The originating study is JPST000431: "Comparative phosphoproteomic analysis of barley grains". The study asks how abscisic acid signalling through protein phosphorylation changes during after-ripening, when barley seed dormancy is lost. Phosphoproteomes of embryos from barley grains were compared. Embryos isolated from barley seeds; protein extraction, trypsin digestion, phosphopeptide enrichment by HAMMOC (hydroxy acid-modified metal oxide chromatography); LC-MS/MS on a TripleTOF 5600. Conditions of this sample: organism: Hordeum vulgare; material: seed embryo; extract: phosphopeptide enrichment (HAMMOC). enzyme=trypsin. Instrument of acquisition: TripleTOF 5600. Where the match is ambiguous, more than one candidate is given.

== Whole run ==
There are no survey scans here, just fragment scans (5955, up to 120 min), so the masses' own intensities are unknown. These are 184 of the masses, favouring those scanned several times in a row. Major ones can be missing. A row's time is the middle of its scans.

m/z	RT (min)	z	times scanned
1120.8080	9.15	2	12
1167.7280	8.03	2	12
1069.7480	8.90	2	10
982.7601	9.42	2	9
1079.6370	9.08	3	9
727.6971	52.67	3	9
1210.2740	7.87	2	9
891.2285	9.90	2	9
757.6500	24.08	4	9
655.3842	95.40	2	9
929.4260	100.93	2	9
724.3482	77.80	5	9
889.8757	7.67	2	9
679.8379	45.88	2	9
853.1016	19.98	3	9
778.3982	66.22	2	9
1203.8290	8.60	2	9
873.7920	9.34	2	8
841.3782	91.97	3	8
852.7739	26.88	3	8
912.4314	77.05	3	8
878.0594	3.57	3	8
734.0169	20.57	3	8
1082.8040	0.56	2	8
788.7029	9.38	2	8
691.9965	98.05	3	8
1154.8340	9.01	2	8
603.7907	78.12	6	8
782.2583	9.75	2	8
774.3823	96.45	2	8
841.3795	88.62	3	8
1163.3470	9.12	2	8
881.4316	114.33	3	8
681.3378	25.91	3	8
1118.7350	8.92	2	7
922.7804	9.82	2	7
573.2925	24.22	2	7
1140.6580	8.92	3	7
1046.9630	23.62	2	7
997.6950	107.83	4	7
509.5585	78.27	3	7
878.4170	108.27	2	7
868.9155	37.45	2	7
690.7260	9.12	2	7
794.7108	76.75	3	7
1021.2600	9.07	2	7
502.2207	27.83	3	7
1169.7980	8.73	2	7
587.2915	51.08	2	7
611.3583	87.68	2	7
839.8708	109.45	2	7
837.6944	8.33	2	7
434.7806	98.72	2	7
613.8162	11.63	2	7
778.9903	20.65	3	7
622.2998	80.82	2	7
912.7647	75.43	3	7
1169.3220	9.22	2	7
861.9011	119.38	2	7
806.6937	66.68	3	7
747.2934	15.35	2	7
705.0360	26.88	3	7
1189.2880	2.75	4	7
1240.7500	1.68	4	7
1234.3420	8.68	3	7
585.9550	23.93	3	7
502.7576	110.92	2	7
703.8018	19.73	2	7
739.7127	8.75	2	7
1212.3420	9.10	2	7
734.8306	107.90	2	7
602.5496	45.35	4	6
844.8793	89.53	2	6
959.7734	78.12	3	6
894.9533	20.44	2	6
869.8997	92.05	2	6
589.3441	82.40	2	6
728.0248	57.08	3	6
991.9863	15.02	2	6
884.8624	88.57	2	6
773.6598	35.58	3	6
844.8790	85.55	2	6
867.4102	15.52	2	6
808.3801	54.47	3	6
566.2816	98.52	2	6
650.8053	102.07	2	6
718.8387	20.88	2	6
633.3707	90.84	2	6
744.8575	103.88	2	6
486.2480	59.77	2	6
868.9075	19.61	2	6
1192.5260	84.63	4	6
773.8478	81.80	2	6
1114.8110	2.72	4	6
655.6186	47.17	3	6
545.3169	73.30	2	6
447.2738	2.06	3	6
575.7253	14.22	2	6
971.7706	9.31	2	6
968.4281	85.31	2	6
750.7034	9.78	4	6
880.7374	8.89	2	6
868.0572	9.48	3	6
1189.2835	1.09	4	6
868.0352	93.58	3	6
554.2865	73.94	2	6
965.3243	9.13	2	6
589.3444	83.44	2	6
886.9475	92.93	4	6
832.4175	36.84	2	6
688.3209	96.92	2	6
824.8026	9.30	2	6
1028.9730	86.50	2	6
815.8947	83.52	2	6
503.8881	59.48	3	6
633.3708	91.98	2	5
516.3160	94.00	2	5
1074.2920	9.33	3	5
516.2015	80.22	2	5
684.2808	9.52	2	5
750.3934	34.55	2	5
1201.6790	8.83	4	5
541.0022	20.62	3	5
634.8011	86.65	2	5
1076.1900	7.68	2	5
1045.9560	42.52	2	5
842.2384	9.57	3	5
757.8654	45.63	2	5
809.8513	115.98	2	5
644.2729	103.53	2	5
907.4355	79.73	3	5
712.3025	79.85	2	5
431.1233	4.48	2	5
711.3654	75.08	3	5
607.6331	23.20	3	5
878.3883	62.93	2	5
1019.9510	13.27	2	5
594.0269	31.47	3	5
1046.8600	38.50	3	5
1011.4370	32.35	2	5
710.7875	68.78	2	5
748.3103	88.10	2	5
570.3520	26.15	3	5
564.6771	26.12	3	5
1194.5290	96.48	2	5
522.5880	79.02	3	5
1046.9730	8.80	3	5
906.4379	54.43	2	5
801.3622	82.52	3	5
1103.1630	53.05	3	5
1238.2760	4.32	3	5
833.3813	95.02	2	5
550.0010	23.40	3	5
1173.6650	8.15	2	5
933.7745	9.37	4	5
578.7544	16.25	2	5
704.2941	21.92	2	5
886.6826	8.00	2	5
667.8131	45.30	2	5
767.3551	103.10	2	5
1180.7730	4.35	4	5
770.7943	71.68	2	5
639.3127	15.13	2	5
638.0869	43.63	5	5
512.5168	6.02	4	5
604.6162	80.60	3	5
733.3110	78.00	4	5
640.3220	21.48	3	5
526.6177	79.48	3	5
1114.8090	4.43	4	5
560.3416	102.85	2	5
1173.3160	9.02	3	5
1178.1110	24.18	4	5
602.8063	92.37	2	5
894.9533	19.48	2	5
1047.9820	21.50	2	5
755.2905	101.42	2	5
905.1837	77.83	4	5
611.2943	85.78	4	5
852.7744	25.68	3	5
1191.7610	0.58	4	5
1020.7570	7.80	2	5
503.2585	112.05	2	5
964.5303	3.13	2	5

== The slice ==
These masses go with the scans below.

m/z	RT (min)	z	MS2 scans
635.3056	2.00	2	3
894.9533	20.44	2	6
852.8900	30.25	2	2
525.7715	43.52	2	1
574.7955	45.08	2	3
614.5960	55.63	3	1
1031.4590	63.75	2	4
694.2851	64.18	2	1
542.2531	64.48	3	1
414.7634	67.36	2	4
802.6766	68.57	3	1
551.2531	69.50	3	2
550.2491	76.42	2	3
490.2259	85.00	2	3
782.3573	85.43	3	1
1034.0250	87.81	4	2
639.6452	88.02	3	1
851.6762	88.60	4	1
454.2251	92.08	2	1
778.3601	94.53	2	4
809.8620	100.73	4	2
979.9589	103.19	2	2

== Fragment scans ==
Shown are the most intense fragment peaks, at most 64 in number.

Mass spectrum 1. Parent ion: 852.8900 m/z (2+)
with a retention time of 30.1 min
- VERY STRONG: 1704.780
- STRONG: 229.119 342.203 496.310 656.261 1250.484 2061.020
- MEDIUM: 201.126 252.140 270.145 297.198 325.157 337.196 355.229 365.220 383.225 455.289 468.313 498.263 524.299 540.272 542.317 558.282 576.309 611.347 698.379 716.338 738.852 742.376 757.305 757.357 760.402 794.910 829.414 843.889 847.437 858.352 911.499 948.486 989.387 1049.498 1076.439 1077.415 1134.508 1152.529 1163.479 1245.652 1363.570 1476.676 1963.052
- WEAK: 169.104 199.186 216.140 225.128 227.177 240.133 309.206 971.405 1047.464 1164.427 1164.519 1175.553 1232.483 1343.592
Peak identities:
y6+	656.261
y7+ +T	757.305
y8+ +T	858.352
y9+ +M	989.387
y10+ +S	1076.439
y11+ +S	1163.479
y12+ +S	1250.484
y13+ +L	1363.570
y14+ +L	1476.676
b2+ +VE	229.119
b3+ +L	342.203
b4+ +L	455.289
b5+ +S	542.317
b8+ +SSM	847.437
b9+ +T	948.486
b10+ +T	1049.498
y6-H3PO4+	558.282
y9-H2O+	971.405
y12-H3PO4+	1152.529
y12-H2O+	1232.483
b5-H2O+	524.299
b6-H2O+	611.347
b7-H2O+	698.379
b8-H2O+	829.414
a2+	201.126
prec-H2O++	843.889
prec+	1704.780
internal LL	227.177
Shortlist:
1. VELLSSSMTTPTSS[Phospho]GK 0.50
2. VELLSSSMTTPTS[Phospho]SGK 0.30
3. VELLSSSMTTPT[Phospho]SSGK 0.15
4. VELLSSSMTT[Phospho]PTSSGK 0.05
Positional isomers that this scan does not fully resolve.

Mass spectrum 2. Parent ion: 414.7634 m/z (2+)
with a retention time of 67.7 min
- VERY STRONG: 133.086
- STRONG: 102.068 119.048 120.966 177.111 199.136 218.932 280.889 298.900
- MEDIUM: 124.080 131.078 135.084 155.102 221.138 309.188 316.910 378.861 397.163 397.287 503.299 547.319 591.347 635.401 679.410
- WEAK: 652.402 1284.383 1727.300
Peak identities: nothing assigned
Shortlist: not identified

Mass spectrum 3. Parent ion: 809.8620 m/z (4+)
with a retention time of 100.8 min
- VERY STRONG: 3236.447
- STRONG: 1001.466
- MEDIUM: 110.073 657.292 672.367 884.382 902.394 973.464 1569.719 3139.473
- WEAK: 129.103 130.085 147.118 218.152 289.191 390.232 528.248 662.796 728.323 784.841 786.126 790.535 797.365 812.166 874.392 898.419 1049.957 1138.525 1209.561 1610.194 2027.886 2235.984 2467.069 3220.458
Peak identities:
y2+ +AK	218.152
y3+ +A	289.191
y4+ +T	390.232
y7+ +PNA	672.367
y18+	2027.886
y19++ +A	1049.957
y20+ +H	2235.984
b5+	528.248
b6+ +E	657.292
b7+ +A	728.323
b9+ +SS	902.394
b10+ +V	1001.466
b11+ +H	1138.525
b12+ +A	1209.561
b13++ +D	662.796
b15++ +ED	784.841
y1-H2O+	129.103
y1-NH3+	130.085
b8-H2O+	797.365
b9-H2O+	884.382
b23-H3PO4+	2467.069
a10+	973.464
immonium H	110.073
Shortlist:
1. RGANEEASSVHADEDLNGPYERS[Phospho]PNATAAK 0.80
2. RGANEEASSVHADEDLNGPY[Phospho]ERSPNATAAK 0.10
Positional isomers that this scan does not fully resolve.

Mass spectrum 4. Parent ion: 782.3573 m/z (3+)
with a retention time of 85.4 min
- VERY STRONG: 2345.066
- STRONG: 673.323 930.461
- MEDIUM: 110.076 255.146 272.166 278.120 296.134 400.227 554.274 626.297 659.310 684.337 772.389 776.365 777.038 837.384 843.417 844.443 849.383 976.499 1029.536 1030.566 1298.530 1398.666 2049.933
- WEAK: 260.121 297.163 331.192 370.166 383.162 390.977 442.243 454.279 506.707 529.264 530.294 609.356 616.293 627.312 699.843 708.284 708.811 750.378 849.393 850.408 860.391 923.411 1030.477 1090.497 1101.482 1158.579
Peak identities:
y2+ +PR	272.166
y4+ +GA	400.227
y5+ +E	529.264
y6+ +S	616.293
y7+ +G	673.323
y8+ +V	772.389
y9+ +A	843.417
y10+ +S	930.461
y11+ +V	1029.536
y15+	1398.666
y15++	699.843
y18++ +PGS[Phospho]	860.391
y21+ +SSR	2049.933
b3+ +SAH	296.134
b4+ +S	383.162
b6+ +SR	626.297
y2-NH3+	255.146
y21-H3PO4++	976.499
b3-H2O+	278.120
b9-H3PO4+	849.393
b12-H3PO4+	1090.497
b13-H2O+	1298.530
b14-H3PO4++	659.310
prec-H2O+++	776.365
internal PGSQ	370.166
Shortlist:
1. SAHSSRPGS[Phospho]PGSQVSAVGSEGAPR 0.95

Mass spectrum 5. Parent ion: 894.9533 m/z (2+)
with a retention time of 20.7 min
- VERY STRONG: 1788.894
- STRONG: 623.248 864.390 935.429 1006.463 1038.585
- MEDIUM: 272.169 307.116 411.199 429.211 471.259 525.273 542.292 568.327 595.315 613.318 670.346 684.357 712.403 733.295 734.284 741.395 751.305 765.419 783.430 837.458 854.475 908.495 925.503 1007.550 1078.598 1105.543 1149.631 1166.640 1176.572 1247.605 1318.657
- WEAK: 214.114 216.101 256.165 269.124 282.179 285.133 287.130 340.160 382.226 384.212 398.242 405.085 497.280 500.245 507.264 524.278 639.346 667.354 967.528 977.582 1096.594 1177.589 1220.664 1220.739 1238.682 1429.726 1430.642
Peak identities:
y2+ +PR	272.169
y5+ +PSS[Phospho]	623.248
y6+ +Q	751.305
y7+ +I	864.390
y8+ +A	935.429
y9+ +A	1006.463
y10+ +V	1105.543
y11+ +A	1176.572
y12+ +A	1247.605
y13+ +A	1318.657
b3+ +LAA	256.165
b5+ +SQ	471.259
b6+ +A	542.292
b7+ +A	613.318
b8+ +A	684.357
b9+ +V	783.430
b10+ +A	854.475
b11+ +A	925.503
b12+ +I	1038.585
b13+ +Q	1166.640
y6-H2O+	733.295
y6-NH3+	734.284
y10-H3PO4+	1007.550
y11-H3PO4+	1078.598
y13-H3PO4+	1220.664
b6-H2O+	524.278
b6-NH3+	525.273
b7-H2O+	595.315
b9-H2O+	765.419
b10-NH3+	837.458
b11-NH3+	908.495
b13-NH3+	1149.631
prec+	1788.894
Shortlist:
1. LAASQAAAVAAIQPSS[Phospho]PR 0.90
2. LAASQAAAVAAIQPS[Phospho]SPR 0.05
Positional isomers that this scan does not fully resolve.

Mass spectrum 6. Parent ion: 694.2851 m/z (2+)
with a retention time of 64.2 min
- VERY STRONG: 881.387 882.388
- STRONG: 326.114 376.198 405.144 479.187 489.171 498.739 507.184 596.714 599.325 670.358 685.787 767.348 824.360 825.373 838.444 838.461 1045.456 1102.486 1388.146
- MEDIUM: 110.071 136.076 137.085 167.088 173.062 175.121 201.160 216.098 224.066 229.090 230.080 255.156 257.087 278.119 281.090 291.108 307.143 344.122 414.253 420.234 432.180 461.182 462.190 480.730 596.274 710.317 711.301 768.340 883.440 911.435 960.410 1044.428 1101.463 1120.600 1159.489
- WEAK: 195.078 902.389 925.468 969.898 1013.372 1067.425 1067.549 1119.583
Peak identities:
y1+ +R	175.121
y4+ +GGS	376.198
y6+ +GY	596.274
y8+ +GG	710.317
y9+ +G	767.348
y10+ +G	824.360
y11+ +G	881.387
y13+ +GY	1101.463
b3+ +DGG	230.080
b5+ +GG	344.122
b6+ +Y	507.184
b5-H2O+	326.114
b6-H2O+	489.171
a6+	479.187
immonium Y	136.076
Shortlist:
1. DGGGGYGGGGGGYGGSR 0.99

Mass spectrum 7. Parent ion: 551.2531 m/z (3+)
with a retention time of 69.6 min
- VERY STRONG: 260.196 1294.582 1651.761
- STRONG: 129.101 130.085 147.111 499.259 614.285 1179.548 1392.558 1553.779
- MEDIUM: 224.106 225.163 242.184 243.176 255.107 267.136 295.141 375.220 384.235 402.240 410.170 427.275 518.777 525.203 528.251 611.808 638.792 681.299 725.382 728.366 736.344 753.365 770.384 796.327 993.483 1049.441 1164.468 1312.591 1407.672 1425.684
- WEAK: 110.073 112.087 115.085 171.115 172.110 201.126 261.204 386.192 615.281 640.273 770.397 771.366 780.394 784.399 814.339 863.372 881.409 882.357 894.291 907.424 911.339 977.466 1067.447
Peak identities:
y1+ +K	147.111
y2+ +L	260.196
y3+ +D	375.220
y8+	882.357
b2+ +LG	171.115
b4+ +GR	384.235
b5+ +D	499.259
b6+ +D	614.285
b7+ +R	770.384
b13+	1392.558
y1-H2O+	129.101
y1-NH3+	130.085
y2-H2O+	242.184
y10-H3PO4++	528.251
b7-NH3+	753.365
b9-NH3+	907.424
b10-H3PO4+	993.483
b12-H3PO4+	1179.548
b13-H3PO4+	1294.582
b14-H3PO4+	1407.672
immonium R-NH3	112.087
Shortlist:
1. LGGRDDRPGS[Phospho]ADDLK 0.99

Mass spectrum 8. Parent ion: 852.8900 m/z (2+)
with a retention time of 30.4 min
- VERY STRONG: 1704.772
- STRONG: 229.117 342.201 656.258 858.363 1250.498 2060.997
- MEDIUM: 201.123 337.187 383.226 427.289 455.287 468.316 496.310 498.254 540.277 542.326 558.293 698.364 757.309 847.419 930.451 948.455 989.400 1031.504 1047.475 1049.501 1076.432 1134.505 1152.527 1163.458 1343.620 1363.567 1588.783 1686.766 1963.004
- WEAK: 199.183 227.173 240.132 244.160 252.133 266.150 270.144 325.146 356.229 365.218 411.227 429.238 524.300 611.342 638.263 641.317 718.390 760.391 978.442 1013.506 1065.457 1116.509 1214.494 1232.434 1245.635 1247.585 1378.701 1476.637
Peak identities:
y6+	656.258
y7+ +T	757.309
y8+ +T	858.363
y9+ +M	989.400
y10+ +S	1076.432
y11+ +S	1163.458
y12+ +S	1250.498
y13+ +L	1363.567
y14+ +L	1476.637
b2+ +VE	229.117
b3+ +L	342.201
b4+ +L	455.287
b5+ +S	542.326
b8+ +SSM	847.419
b9+ +T	948.455
b10+ +T	1049.501
y6-H3PO4+	558.293
y6-H2O+	638.263
y8-H3PO4+	760.391
y10-H3PO4+	978.442
y12-H3PO4+	1152.527
y14-H3PO4+	1378.701
b5-H2O+	524.300
b6-H2O+	611.342
b7-H2O+	698.364
b9-H2O+	930.451
b10-H2O+	1031.504
a2+	201.123
a4+	427.289
prec+	1704.772
internal LL	227.173
Shortlist:
1. VELLSSSMTTPTSS[Phospho]GK 0.50
2. VELLSSSMTTPTS[Phospho]SGK 0.35
3. VELLSSSMTTPT[Phospho]SSGK 0.15
Positional isomers that this scan does not fully resolve.

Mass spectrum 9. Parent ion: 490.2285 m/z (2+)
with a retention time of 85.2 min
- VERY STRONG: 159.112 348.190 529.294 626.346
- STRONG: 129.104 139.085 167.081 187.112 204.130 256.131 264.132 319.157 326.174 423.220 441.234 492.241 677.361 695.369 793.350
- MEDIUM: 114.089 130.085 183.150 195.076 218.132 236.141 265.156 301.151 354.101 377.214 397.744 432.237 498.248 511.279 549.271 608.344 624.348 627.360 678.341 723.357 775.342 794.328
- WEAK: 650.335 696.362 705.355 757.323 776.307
Peak identities:
y2+ +GK	204.130
y3+ +D	319.157
y4+ +L	432.237
y5+ +P	529.294
y5++	265.156
y6+ +P	626.346
y7+ +S[Phospho]	793.350
b3+ +SVS[Phospho]	354.101
b7+	776.307
y1-NH3+	130.085
y3-H2O+	301.151
y5-H2O+	511.279
y6-H2O+	608.344
y7-H3PO4+	695.369
y7-H2O+	775.342
y7-H3PO4++	348.190
b3-H3PO4+	256.131
b7-H3PO4+	678.341
a2+	159.112
prec-H3PO4++	441.234
internal PPLD	423.220
Shortlist:
1. SVS[Phospho]PPLDGK 0.99

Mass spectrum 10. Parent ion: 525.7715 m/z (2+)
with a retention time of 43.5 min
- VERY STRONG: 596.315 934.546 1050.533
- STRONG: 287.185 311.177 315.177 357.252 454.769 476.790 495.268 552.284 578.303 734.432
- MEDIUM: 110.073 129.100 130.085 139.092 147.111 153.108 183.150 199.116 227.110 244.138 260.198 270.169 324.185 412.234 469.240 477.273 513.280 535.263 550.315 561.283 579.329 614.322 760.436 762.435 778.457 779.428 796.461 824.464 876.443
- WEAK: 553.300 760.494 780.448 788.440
Peak identities:
y1+ +K	147.111
y2+ +I	260.198
y3+ +P	357.252
b2+ +RS	244.138
b3+ +A	315.177
b4+ +P	412.234
b5+ +T	513.280
y1-NH3+	130.085
y8-H3PO4+	796.461
b2-NH3+	227.110
b5-H2O+	495.268
b6-H3PO4+	596.315
a3+	287.185
prec-H3PO4++	476.790
prec+	1050.533
Shortlist:
1. RSAPTT[Phospho]PIK 0.95

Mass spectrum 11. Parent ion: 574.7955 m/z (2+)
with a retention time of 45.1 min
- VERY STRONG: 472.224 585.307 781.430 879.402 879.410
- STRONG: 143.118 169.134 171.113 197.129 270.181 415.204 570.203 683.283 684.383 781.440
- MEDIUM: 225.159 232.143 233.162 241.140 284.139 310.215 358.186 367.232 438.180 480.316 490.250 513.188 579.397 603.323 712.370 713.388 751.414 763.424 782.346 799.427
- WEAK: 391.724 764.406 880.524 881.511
Peak identities:
y2+ +GR	232.143
y5+ +GGS[Phospho]	513.188
y6+ +G	570.203
y7+ +L	683.283
y8+ +V	782.346
y9+ +P	879.410
b2+ +GL	171.113
b3+ +V	270.181
b4+ +P	367.232
b6+ +VL	579.397
y4-H3PO4+	358.186
y5-H3PO4+	415.204
y6-H3PO4+	472.224
y7-H3PO4+	585.307
y8-H3PO4+	684.383
y9-H3PO4+	781.430
a2+	143.118
internal VP-CO	169.134
internal VP	197.129
internal LVP	310.215
Shortlist:
1. GLVPVLGGGS[Phospho]GR 0.99

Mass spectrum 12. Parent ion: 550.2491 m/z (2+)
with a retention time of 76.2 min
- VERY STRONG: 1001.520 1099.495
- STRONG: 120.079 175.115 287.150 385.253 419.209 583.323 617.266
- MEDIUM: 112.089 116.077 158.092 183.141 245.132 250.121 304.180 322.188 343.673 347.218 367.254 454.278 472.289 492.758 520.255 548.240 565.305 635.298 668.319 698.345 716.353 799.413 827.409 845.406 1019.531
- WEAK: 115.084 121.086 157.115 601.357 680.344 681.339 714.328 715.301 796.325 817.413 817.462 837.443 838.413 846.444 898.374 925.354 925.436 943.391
Peak identities:
y1+ +R	175.115
y3+ +PL	385.253
y6+ +DES[Phospho]	796.325
b2+ +FR	304.180
b3+ +D	419.209
b4+ +E	548.240
y1-NH3+	158.092
y4-H3PO4+	454.278
y5-H3PO4+	583.323
y6-H3PO4+	698.345
b2-NH3+	287.150
b5-H3PO4+	617.266
b6-H3PO4+	714.328
b7-H3PO4+	827.409
prec+	1099.495
immonium F	120.079
Shortlist:
1. FRDES[Phospho]PLR 0.99

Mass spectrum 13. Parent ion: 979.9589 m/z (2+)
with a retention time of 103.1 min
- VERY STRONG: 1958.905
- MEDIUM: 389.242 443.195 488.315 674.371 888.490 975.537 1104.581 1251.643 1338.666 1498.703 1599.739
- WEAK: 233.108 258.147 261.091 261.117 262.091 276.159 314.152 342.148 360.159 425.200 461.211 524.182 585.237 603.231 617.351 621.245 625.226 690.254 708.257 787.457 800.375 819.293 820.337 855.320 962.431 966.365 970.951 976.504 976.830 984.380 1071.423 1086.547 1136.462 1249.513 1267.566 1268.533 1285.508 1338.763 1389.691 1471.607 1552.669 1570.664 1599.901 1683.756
Peak identities:
y2+ +EK	276.159
y3+ +I	389.242
y4+ +V	488.315
y5+ +E	617.351
y6+ +G	674.371
y7+ +L	787.457
y8+ +T	888.490
y9+ +S	975.537
y10+ +E	1104.581
y11+ +F	1251.643
y12+ +S	1338.666
y13+ +C[Carbamidomethyl]	1498.703
y14+ +T	1599.739
y14++	800.375
b2+ +EM	261.091
b3+ +V	360.159
b4+ +T	461.211
b5+ +C[Carbamidomethyl]	621.245
b6+ +S	708.257
b8+ +FE	984.380
b9+ +S	1071.423
b13+	1471.607
b14+ +V	1570.664
b15+ +I	1683.756
y2-H2O+	258.147
y10-H2O+	1086.547
b3-H2O+	342.148
b4-H2O+	443.195
b5-H2O+	603.231
b6-H2O+	690.254
b8-H2O+	966.365
b14-H2O+	1552.669
prec-H2O++	970.951
prec+	1958.905
internal C[Carbamidomethyl]SFE	524.182
Shortlist:
1. EMVTC[Carbamidomethyl]SFESTLGEVIEK 0.99

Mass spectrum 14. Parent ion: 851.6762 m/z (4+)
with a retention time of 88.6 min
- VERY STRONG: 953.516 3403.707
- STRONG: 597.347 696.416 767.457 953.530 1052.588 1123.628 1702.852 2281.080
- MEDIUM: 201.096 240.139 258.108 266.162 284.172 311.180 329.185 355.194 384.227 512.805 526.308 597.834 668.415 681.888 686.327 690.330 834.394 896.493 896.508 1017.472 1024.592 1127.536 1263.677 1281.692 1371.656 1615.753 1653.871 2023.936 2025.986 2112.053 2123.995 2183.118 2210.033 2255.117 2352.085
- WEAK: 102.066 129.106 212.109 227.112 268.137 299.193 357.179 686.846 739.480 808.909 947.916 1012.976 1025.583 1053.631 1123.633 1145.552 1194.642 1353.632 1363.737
Peak identities:
y2+ +HK	284.172
y6+	690.330
y9+ +PTE	1017.472
y10+ +K	1145.552
y12+ +PE	1371.656
y12++	686.327
y14+ +PF	1615.753
y17+ +LQS[Phospho]	2023.936
y19+ +SV	2210.033
y20+ +A	2281.080
y21+ +A	2352.085
b4+	526.308
b5+ +A	597.347
b6+ +V	696.416
b7+ +A	767.457
b7++	384.227
b8+ +E	896.493
b9+ +G	953.516
b10+ +V	1052.588
b11+ +A	1123.628
b12+ +A	1194.642
b12++	597.834
b13+ +S	1281.692
y2-H2O+	266.162
y10-H2O+	1127.536
y12-H2O+	1353.632
y20-H3PO4+	2183.118
b2-NH3+	268.137
b13-H2O+	1263.677
b14-NH3+	1363.737
b14-H2O++	681.888
b20-H2O+	2112.053
a10+	1024.592
internal AEG	258.108
internal VAAS	329.185
internal VAEG	357.179
Shortlist:
1. RQLQAVAEGVAASVLQS[Phospho]PFPEKPTEFSGDHK 0.98

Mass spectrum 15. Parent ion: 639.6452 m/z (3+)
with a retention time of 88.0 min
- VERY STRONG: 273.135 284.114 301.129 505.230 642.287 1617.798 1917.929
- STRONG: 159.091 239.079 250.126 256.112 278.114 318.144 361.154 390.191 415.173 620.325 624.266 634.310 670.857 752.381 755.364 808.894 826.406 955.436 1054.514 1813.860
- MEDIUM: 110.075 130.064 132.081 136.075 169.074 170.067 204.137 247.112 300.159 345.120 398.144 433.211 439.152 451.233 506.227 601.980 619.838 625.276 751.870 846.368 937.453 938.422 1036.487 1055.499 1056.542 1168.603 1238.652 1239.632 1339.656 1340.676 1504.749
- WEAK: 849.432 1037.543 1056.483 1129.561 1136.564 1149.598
Peak identities:
y2+ +GK	204.137
y4+ +GE	390.191
y5+ +N[Deamidated]	505.230
y6+ +H	642.287
y7+ +I	755.364
y8+ +A	826.406
y9+ +E	955.436
y10+ +V	1054.514
y12+ +AL	1238.652
y14++ +YT	751.870
y15++ +N	808.894
b2+ +NW	301.129
b3+ +N	415.173
y6-H2O+	624.266
y9-H2O+	937.453
y9-NH3+	938.422
y10-H2O+	1036.487
y11-H2O+	1149.598
b3-NH3+	398.144
b7-NH3+	846.368
a2+	273.135
internal NY	278.114
internal EAIH	451.233
immonium Y	136.075
immonium W	159.091
Shortlist:
1. NWNYTALVEAIHN[Deamidated]GEGK 0.99

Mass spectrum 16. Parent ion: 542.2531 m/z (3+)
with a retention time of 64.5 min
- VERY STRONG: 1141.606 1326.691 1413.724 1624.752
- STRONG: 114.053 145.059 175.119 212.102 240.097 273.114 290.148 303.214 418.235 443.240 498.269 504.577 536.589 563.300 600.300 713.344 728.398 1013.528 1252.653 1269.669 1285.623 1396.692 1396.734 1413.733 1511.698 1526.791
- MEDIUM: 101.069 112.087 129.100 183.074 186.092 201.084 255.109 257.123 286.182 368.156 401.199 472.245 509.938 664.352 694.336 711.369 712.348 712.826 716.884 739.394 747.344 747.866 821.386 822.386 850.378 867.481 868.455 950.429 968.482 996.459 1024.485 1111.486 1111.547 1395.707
Peak identities:
y2+ +RK	303.214
y3+ +D	418.235
y11++	712.826
b1+ +[Acetyl]-A	114.053
b2+ +S	201.084
y1-H2O+	129.100
y2-NH3+	286.182
y6-H3PO4+	728.398
y8-H3PO4+	1013.528
y12-H2O++	747.344
b2-H2O+	183.074
b3-H2O+	240.097
b4-H2O+	368.156
internal SGQ	273.114
immonium Q	101.069
immonium R-NH3	112.087
Shortlist:
1. [Acetyl]-ASGQQERS[Phospho]QLDRK 0.98

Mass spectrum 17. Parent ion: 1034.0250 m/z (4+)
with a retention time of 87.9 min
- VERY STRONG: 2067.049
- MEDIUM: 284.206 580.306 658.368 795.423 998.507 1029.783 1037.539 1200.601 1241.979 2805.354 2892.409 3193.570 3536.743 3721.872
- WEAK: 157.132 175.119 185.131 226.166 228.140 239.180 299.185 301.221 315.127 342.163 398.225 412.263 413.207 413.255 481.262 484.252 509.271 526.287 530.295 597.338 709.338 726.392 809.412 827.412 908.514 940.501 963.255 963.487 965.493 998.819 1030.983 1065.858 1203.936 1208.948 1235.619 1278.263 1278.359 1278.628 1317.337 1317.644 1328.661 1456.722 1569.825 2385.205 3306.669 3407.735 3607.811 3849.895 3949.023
Peak identities:
y1+ +R	175.119
y4+ +QQV	530.295
y5+ +Q	658.368
y6+ +H	795.423
y7+ +L	908.514
y8+ +E	1037.539
y9+ +Y	1200.601
y10+ +Q	1328.661
y11+ +Q	1456.722
y12+ +L	1569.825
y21+	2385.205
y25+	2892.409
y26+++ +T	998.507
y28+ +SL	3193.570
y29+ +L	3306.669
y30+ +T	3407.735
y31+ +E	3536.743
y32+ +A	3607.811
y33+ +N	3721.872
y34+ +Q	3849.895
y35+ +V	3949.023
b2+ +IA	185.131
b4+ +VQ	412.263
b6+ +NA	597.338
b7+ +E	726.392
b8+ +T	827.412
b9+ +L	940.501
b27+	2805.354
b5-NH3+	509.271
b6-NH3+	580.306
b7-NH3+	709.338
b8-H2O+	809.412
a2+	157.132
prec-NH3++++	1029.783
prec++	2067.049
internal QQQV	484.252
Shortlist:
1. IAVQNAETLSLTSPRS[Phospho]PTGSTTSALLQQYELHQQQVR 0.35
2. IAVQNAETLSLTS[Phospho]PRSPTGSTTSALLQQYELHQQQVR 0.30
3. IAVQNAETLSLTSPRSPTGS[Phospho]TTSALLQQYELHQQQVR 0.05
4. IAVQNAETLSLTSPRSPTGSTTS[Phospho]ALLQQYELHQQQVR 0.05
Positional isomers that this scan does not fully resolve.

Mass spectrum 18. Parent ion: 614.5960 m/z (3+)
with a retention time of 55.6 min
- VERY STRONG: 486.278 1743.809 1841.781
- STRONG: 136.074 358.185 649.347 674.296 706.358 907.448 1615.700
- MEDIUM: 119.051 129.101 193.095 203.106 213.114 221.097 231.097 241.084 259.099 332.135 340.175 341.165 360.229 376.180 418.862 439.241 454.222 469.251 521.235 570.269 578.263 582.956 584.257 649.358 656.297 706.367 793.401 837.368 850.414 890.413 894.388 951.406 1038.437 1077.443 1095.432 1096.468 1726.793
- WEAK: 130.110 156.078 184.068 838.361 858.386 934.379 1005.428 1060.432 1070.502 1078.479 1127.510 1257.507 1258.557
Peak identities:
y3+ +GRK	360.229
y5+ +GS[Phospho]	584.257
y10+	1005.428
b6+	674.296
b7+ +Y	837.368
b8+ +G	894.388
b9+ +G	951.406
b10+ +S	1038.437
y1-H2O+	129.101
y5-H3PO4+	486.278
y6-H3PO4+	649.347
y7-H3PO4+	706.367
y8-H3PO4+	793.401
y9-H3PO4+	850.414
y10-H3PO4+	907.448
y10-H3PO4++	454.222
y11-H3PO4+	1070.502
y12-H3PO4+	1127.510
y16-H3PO4+	1615.700
b6-H2O+	656.297
b9-NH3+	934.379
b11-H2O+	1077.443
prec+	1841.781
immonium Y	136.074
Shortlist:
1. KTEEEGYGGSGYGS[Phospho]GRK 0.99

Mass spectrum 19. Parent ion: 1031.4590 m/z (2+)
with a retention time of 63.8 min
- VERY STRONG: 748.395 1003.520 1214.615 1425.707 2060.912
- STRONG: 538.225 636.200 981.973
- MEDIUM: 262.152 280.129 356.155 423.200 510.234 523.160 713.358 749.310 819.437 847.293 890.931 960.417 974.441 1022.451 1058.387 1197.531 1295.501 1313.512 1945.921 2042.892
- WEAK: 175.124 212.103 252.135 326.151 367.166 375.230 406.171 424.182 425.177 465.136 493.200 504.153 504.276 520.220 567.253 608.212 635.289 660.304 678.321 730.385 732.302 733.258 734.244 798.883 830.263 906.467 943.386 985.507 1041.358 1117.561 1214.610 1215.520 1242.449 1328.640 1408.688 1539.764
Peak identities:
y7+	819.437
y8+ +S	906.467
y9+ +P	1003.520
y10+ +N	1117.561
b9+	1058.387
b11+ +PS	1242.449
y9-H2O+	985.507
b9-NH3+	1041.358
Shortlist:
1. EGRFS[Phospho]ESANPSSLRMGQK selected as M+1 0.25
2. AVLS[Phospho]SFSEGDADAVQELDK selected as M+1 0.15
3. AVLSS[Phospho]FSEGDADAVQELDK selected as M+1 0.10

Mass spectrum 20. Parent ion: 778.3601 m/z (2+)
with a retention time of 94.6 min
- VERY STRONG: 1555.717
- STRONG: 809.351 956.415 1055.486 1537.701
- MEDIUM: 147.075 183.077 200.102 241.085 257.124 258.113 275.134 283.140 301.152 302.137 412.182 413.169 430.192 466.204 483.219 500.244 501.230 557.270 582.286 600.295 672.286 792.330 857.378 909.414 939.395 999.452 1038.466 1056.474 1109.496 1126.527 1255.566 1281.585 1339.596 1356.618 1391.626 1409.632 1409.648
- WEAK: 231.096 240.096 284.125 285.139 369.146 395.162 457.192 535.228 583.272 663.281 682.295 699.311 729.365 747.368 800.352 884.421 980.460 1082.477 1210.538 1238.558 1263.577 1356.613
Peak identities: nothing assigned
Shortlist: not identified

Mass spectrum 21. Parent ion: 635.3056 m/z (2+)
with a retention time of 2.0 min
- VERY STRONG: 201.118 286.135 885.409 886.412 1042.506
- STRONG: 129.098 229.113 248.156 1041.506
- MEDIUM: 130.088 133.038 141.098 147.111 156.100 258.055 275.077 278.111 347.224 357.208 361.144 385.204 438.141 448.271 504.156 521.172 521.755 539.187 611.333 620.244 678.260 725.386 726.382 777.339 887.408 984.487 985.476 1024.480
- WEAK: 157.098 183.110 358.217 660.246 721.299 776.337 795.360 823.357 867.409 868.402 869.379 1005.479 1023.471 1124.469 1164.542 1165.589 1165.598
Peak identities:
y1+ +K	147.111
y2+ +T	248.156
y3+ +V	347.224
y4+ +T	448.271
y5+ +Y	611.333
y6+ +N	725.386
y7+ +C[Carbamidomethyl]	885.409
y8+ +V	984.487
y9+ +G	1041.506
b2+ +DI	229.113
b3+ +G	286.135
b4+ +V	385.204
y1-NH3+	130.088
y7-H2O+	867.409
y7-NH3+	868.402
y9-H2O+	1023.471
y9-NH3+	1024.480
a2+	201.118
a4+	357.208
internal C[Carbamidomethyl]NY	438.141
internal C[Carbamidomethyl]NYT	539.187
Shortlist:
1. DIGVC[Carbamidomethyl]NYTVTK 0.90

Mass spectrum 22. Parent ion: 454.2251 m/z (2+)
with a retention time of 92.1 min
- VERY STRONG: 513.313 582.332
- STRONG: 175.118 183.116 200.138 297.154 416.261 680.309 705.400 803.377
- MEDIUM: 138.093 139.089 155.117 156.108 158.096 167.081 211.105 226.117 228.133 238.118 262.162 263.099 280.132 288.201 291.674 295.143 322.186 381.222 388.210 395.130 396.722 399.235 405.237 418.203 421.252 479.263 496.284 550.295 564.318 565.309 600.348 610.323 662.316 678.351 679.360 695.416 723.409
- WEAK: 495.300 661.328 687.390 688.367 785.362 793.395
Peak identities:
y1+ +R	175.118
y2+ +I	288.201
y3+ +Q	416.261
y4+ +P	513.313
y5+ +S[Phospho]	680.309
y6+ +L	793.395
b2+ +NL	228.133
b3+ +S[Phospho]	395.130
y3-NH3+	399.235
y4-H2O+	495.300
y4-NH3+	496.284
y5-H3PO4+	582.332
y5-H3PO4++	291.674
y6-H3PO4+	695.416
b2-NH3+	211.105
b3-H3PO4+	297.154
a2+	200.138
prec-H3PO4++	405.237
internal PQ	226.117
Shortlist:
1. NLS[Phospho]PQIR 0.98

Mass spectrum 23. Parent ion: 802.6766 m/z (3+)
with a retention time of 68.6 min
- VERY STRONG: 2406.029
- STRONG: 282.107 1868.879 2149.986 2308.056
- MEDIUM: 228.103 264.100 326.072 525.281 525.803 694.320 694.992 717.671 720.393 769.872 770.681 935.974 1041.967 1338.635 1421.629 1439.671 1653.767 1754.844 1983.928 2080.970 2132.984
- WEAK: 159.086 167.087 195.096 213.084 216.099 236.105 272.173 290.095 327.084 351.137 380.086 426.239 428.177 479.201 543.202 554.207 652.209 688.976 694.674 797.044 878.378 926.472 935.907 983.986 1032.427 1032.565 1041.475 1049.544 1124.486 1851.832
Peak identities:
y2+ +PR	272.173
y7++	426.239
y9+ +PT	1049.544
y9++	525.281
y11+ +C[Carbamidomethyl]E	1338.635
y12+ +T	1439.671
y13++ +V	769.872
y14+ +D	1653.767
y15+ +T	1754.844
y16+ +N	1868.879
y17+ +D	1983.928
y18+ +P	2080.970
y18+++	694.320
y19++ +S[Phospho]	1124.486
b3+ +SAS[Phospho]	326.072
b6+ +PDN	652.209
y16-NH3+	1851.832
y19-H3PO4+	2149.986
prec+	2406.029
internal S[Phospho]PD	380.086
internal PDNT	428.177
Shortlist:
1. SAS[Phospho]PDNTDVTC[Carbamidomethyl]EPTGHQTRPR 0.90
2. S[Phospho]ASPDNTDVTC[Carbamidomethyl]EPTGHQTRPR 0.10
Positional isomers that this scan does not fully resolve.

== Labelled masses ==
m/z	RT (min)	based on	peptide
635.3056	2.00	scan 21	DIGVC[Carbamidomethyl]NYTVTK
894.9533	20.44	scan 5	LAASQAAAVAAIQPSS[Phospho]PR (site uncertain)
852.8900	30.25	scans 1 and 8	VELLSSSMTTPTSS[Phospho]GK (site uncertain)
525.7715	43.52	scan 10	RSAPTT[Phospho]PIK
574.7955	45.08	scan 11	GLVPVLGGGS[Phospho]GR
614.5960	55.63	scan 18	KTEEEGYGGSGYGS[Phospho]GRK
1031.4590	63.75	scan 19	EGRFS[Phospho]ESANPSSLRMGQK selected as M+1 (only a guess)
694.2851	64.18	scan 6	DGGGGYGGGGGGYGGSR
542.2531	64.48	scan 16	[Acetyl]-ASGQQERS[Phospho]QLDRK
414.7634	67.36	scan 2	unknown
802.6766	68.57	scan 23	SAS[Phospho]PDNTDVTC[Carbamidomethyl]EPTGHQTRPR (site uncertain)
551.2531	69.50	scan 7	LGGRDDRPGS[Phospho]ADDLK
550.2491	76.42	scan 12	FRDES[Phospho]PLR
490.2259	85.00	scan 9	SVS[Phospho]PPLDGK
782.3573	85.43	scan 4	SAHSSRPGS[Phospho]PGSQVSAVGSEGAPR
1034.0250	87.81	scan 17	IAVQNAETLSLTSPRS[Phospho]PTGSTTSALLQQYELHQQQVR (only a guess)
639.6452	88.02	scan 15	NWNYTALVEAIHN[Deamidated]GEGK
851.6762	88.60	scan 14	RQLQAVAEGVAASVLQS[Phospho]PFPEKPTEFSGDHK
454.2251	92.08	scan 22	NLS[Phospho]PQIR
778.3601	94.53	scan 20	unknown
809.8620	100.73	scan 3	RGANEEASSVHADEDLNGPYERS[Phospho]PNATAAK (site uncertain)
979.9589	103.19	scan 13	EMVTC[Carbamidomethyl]SFESTLGEVIEK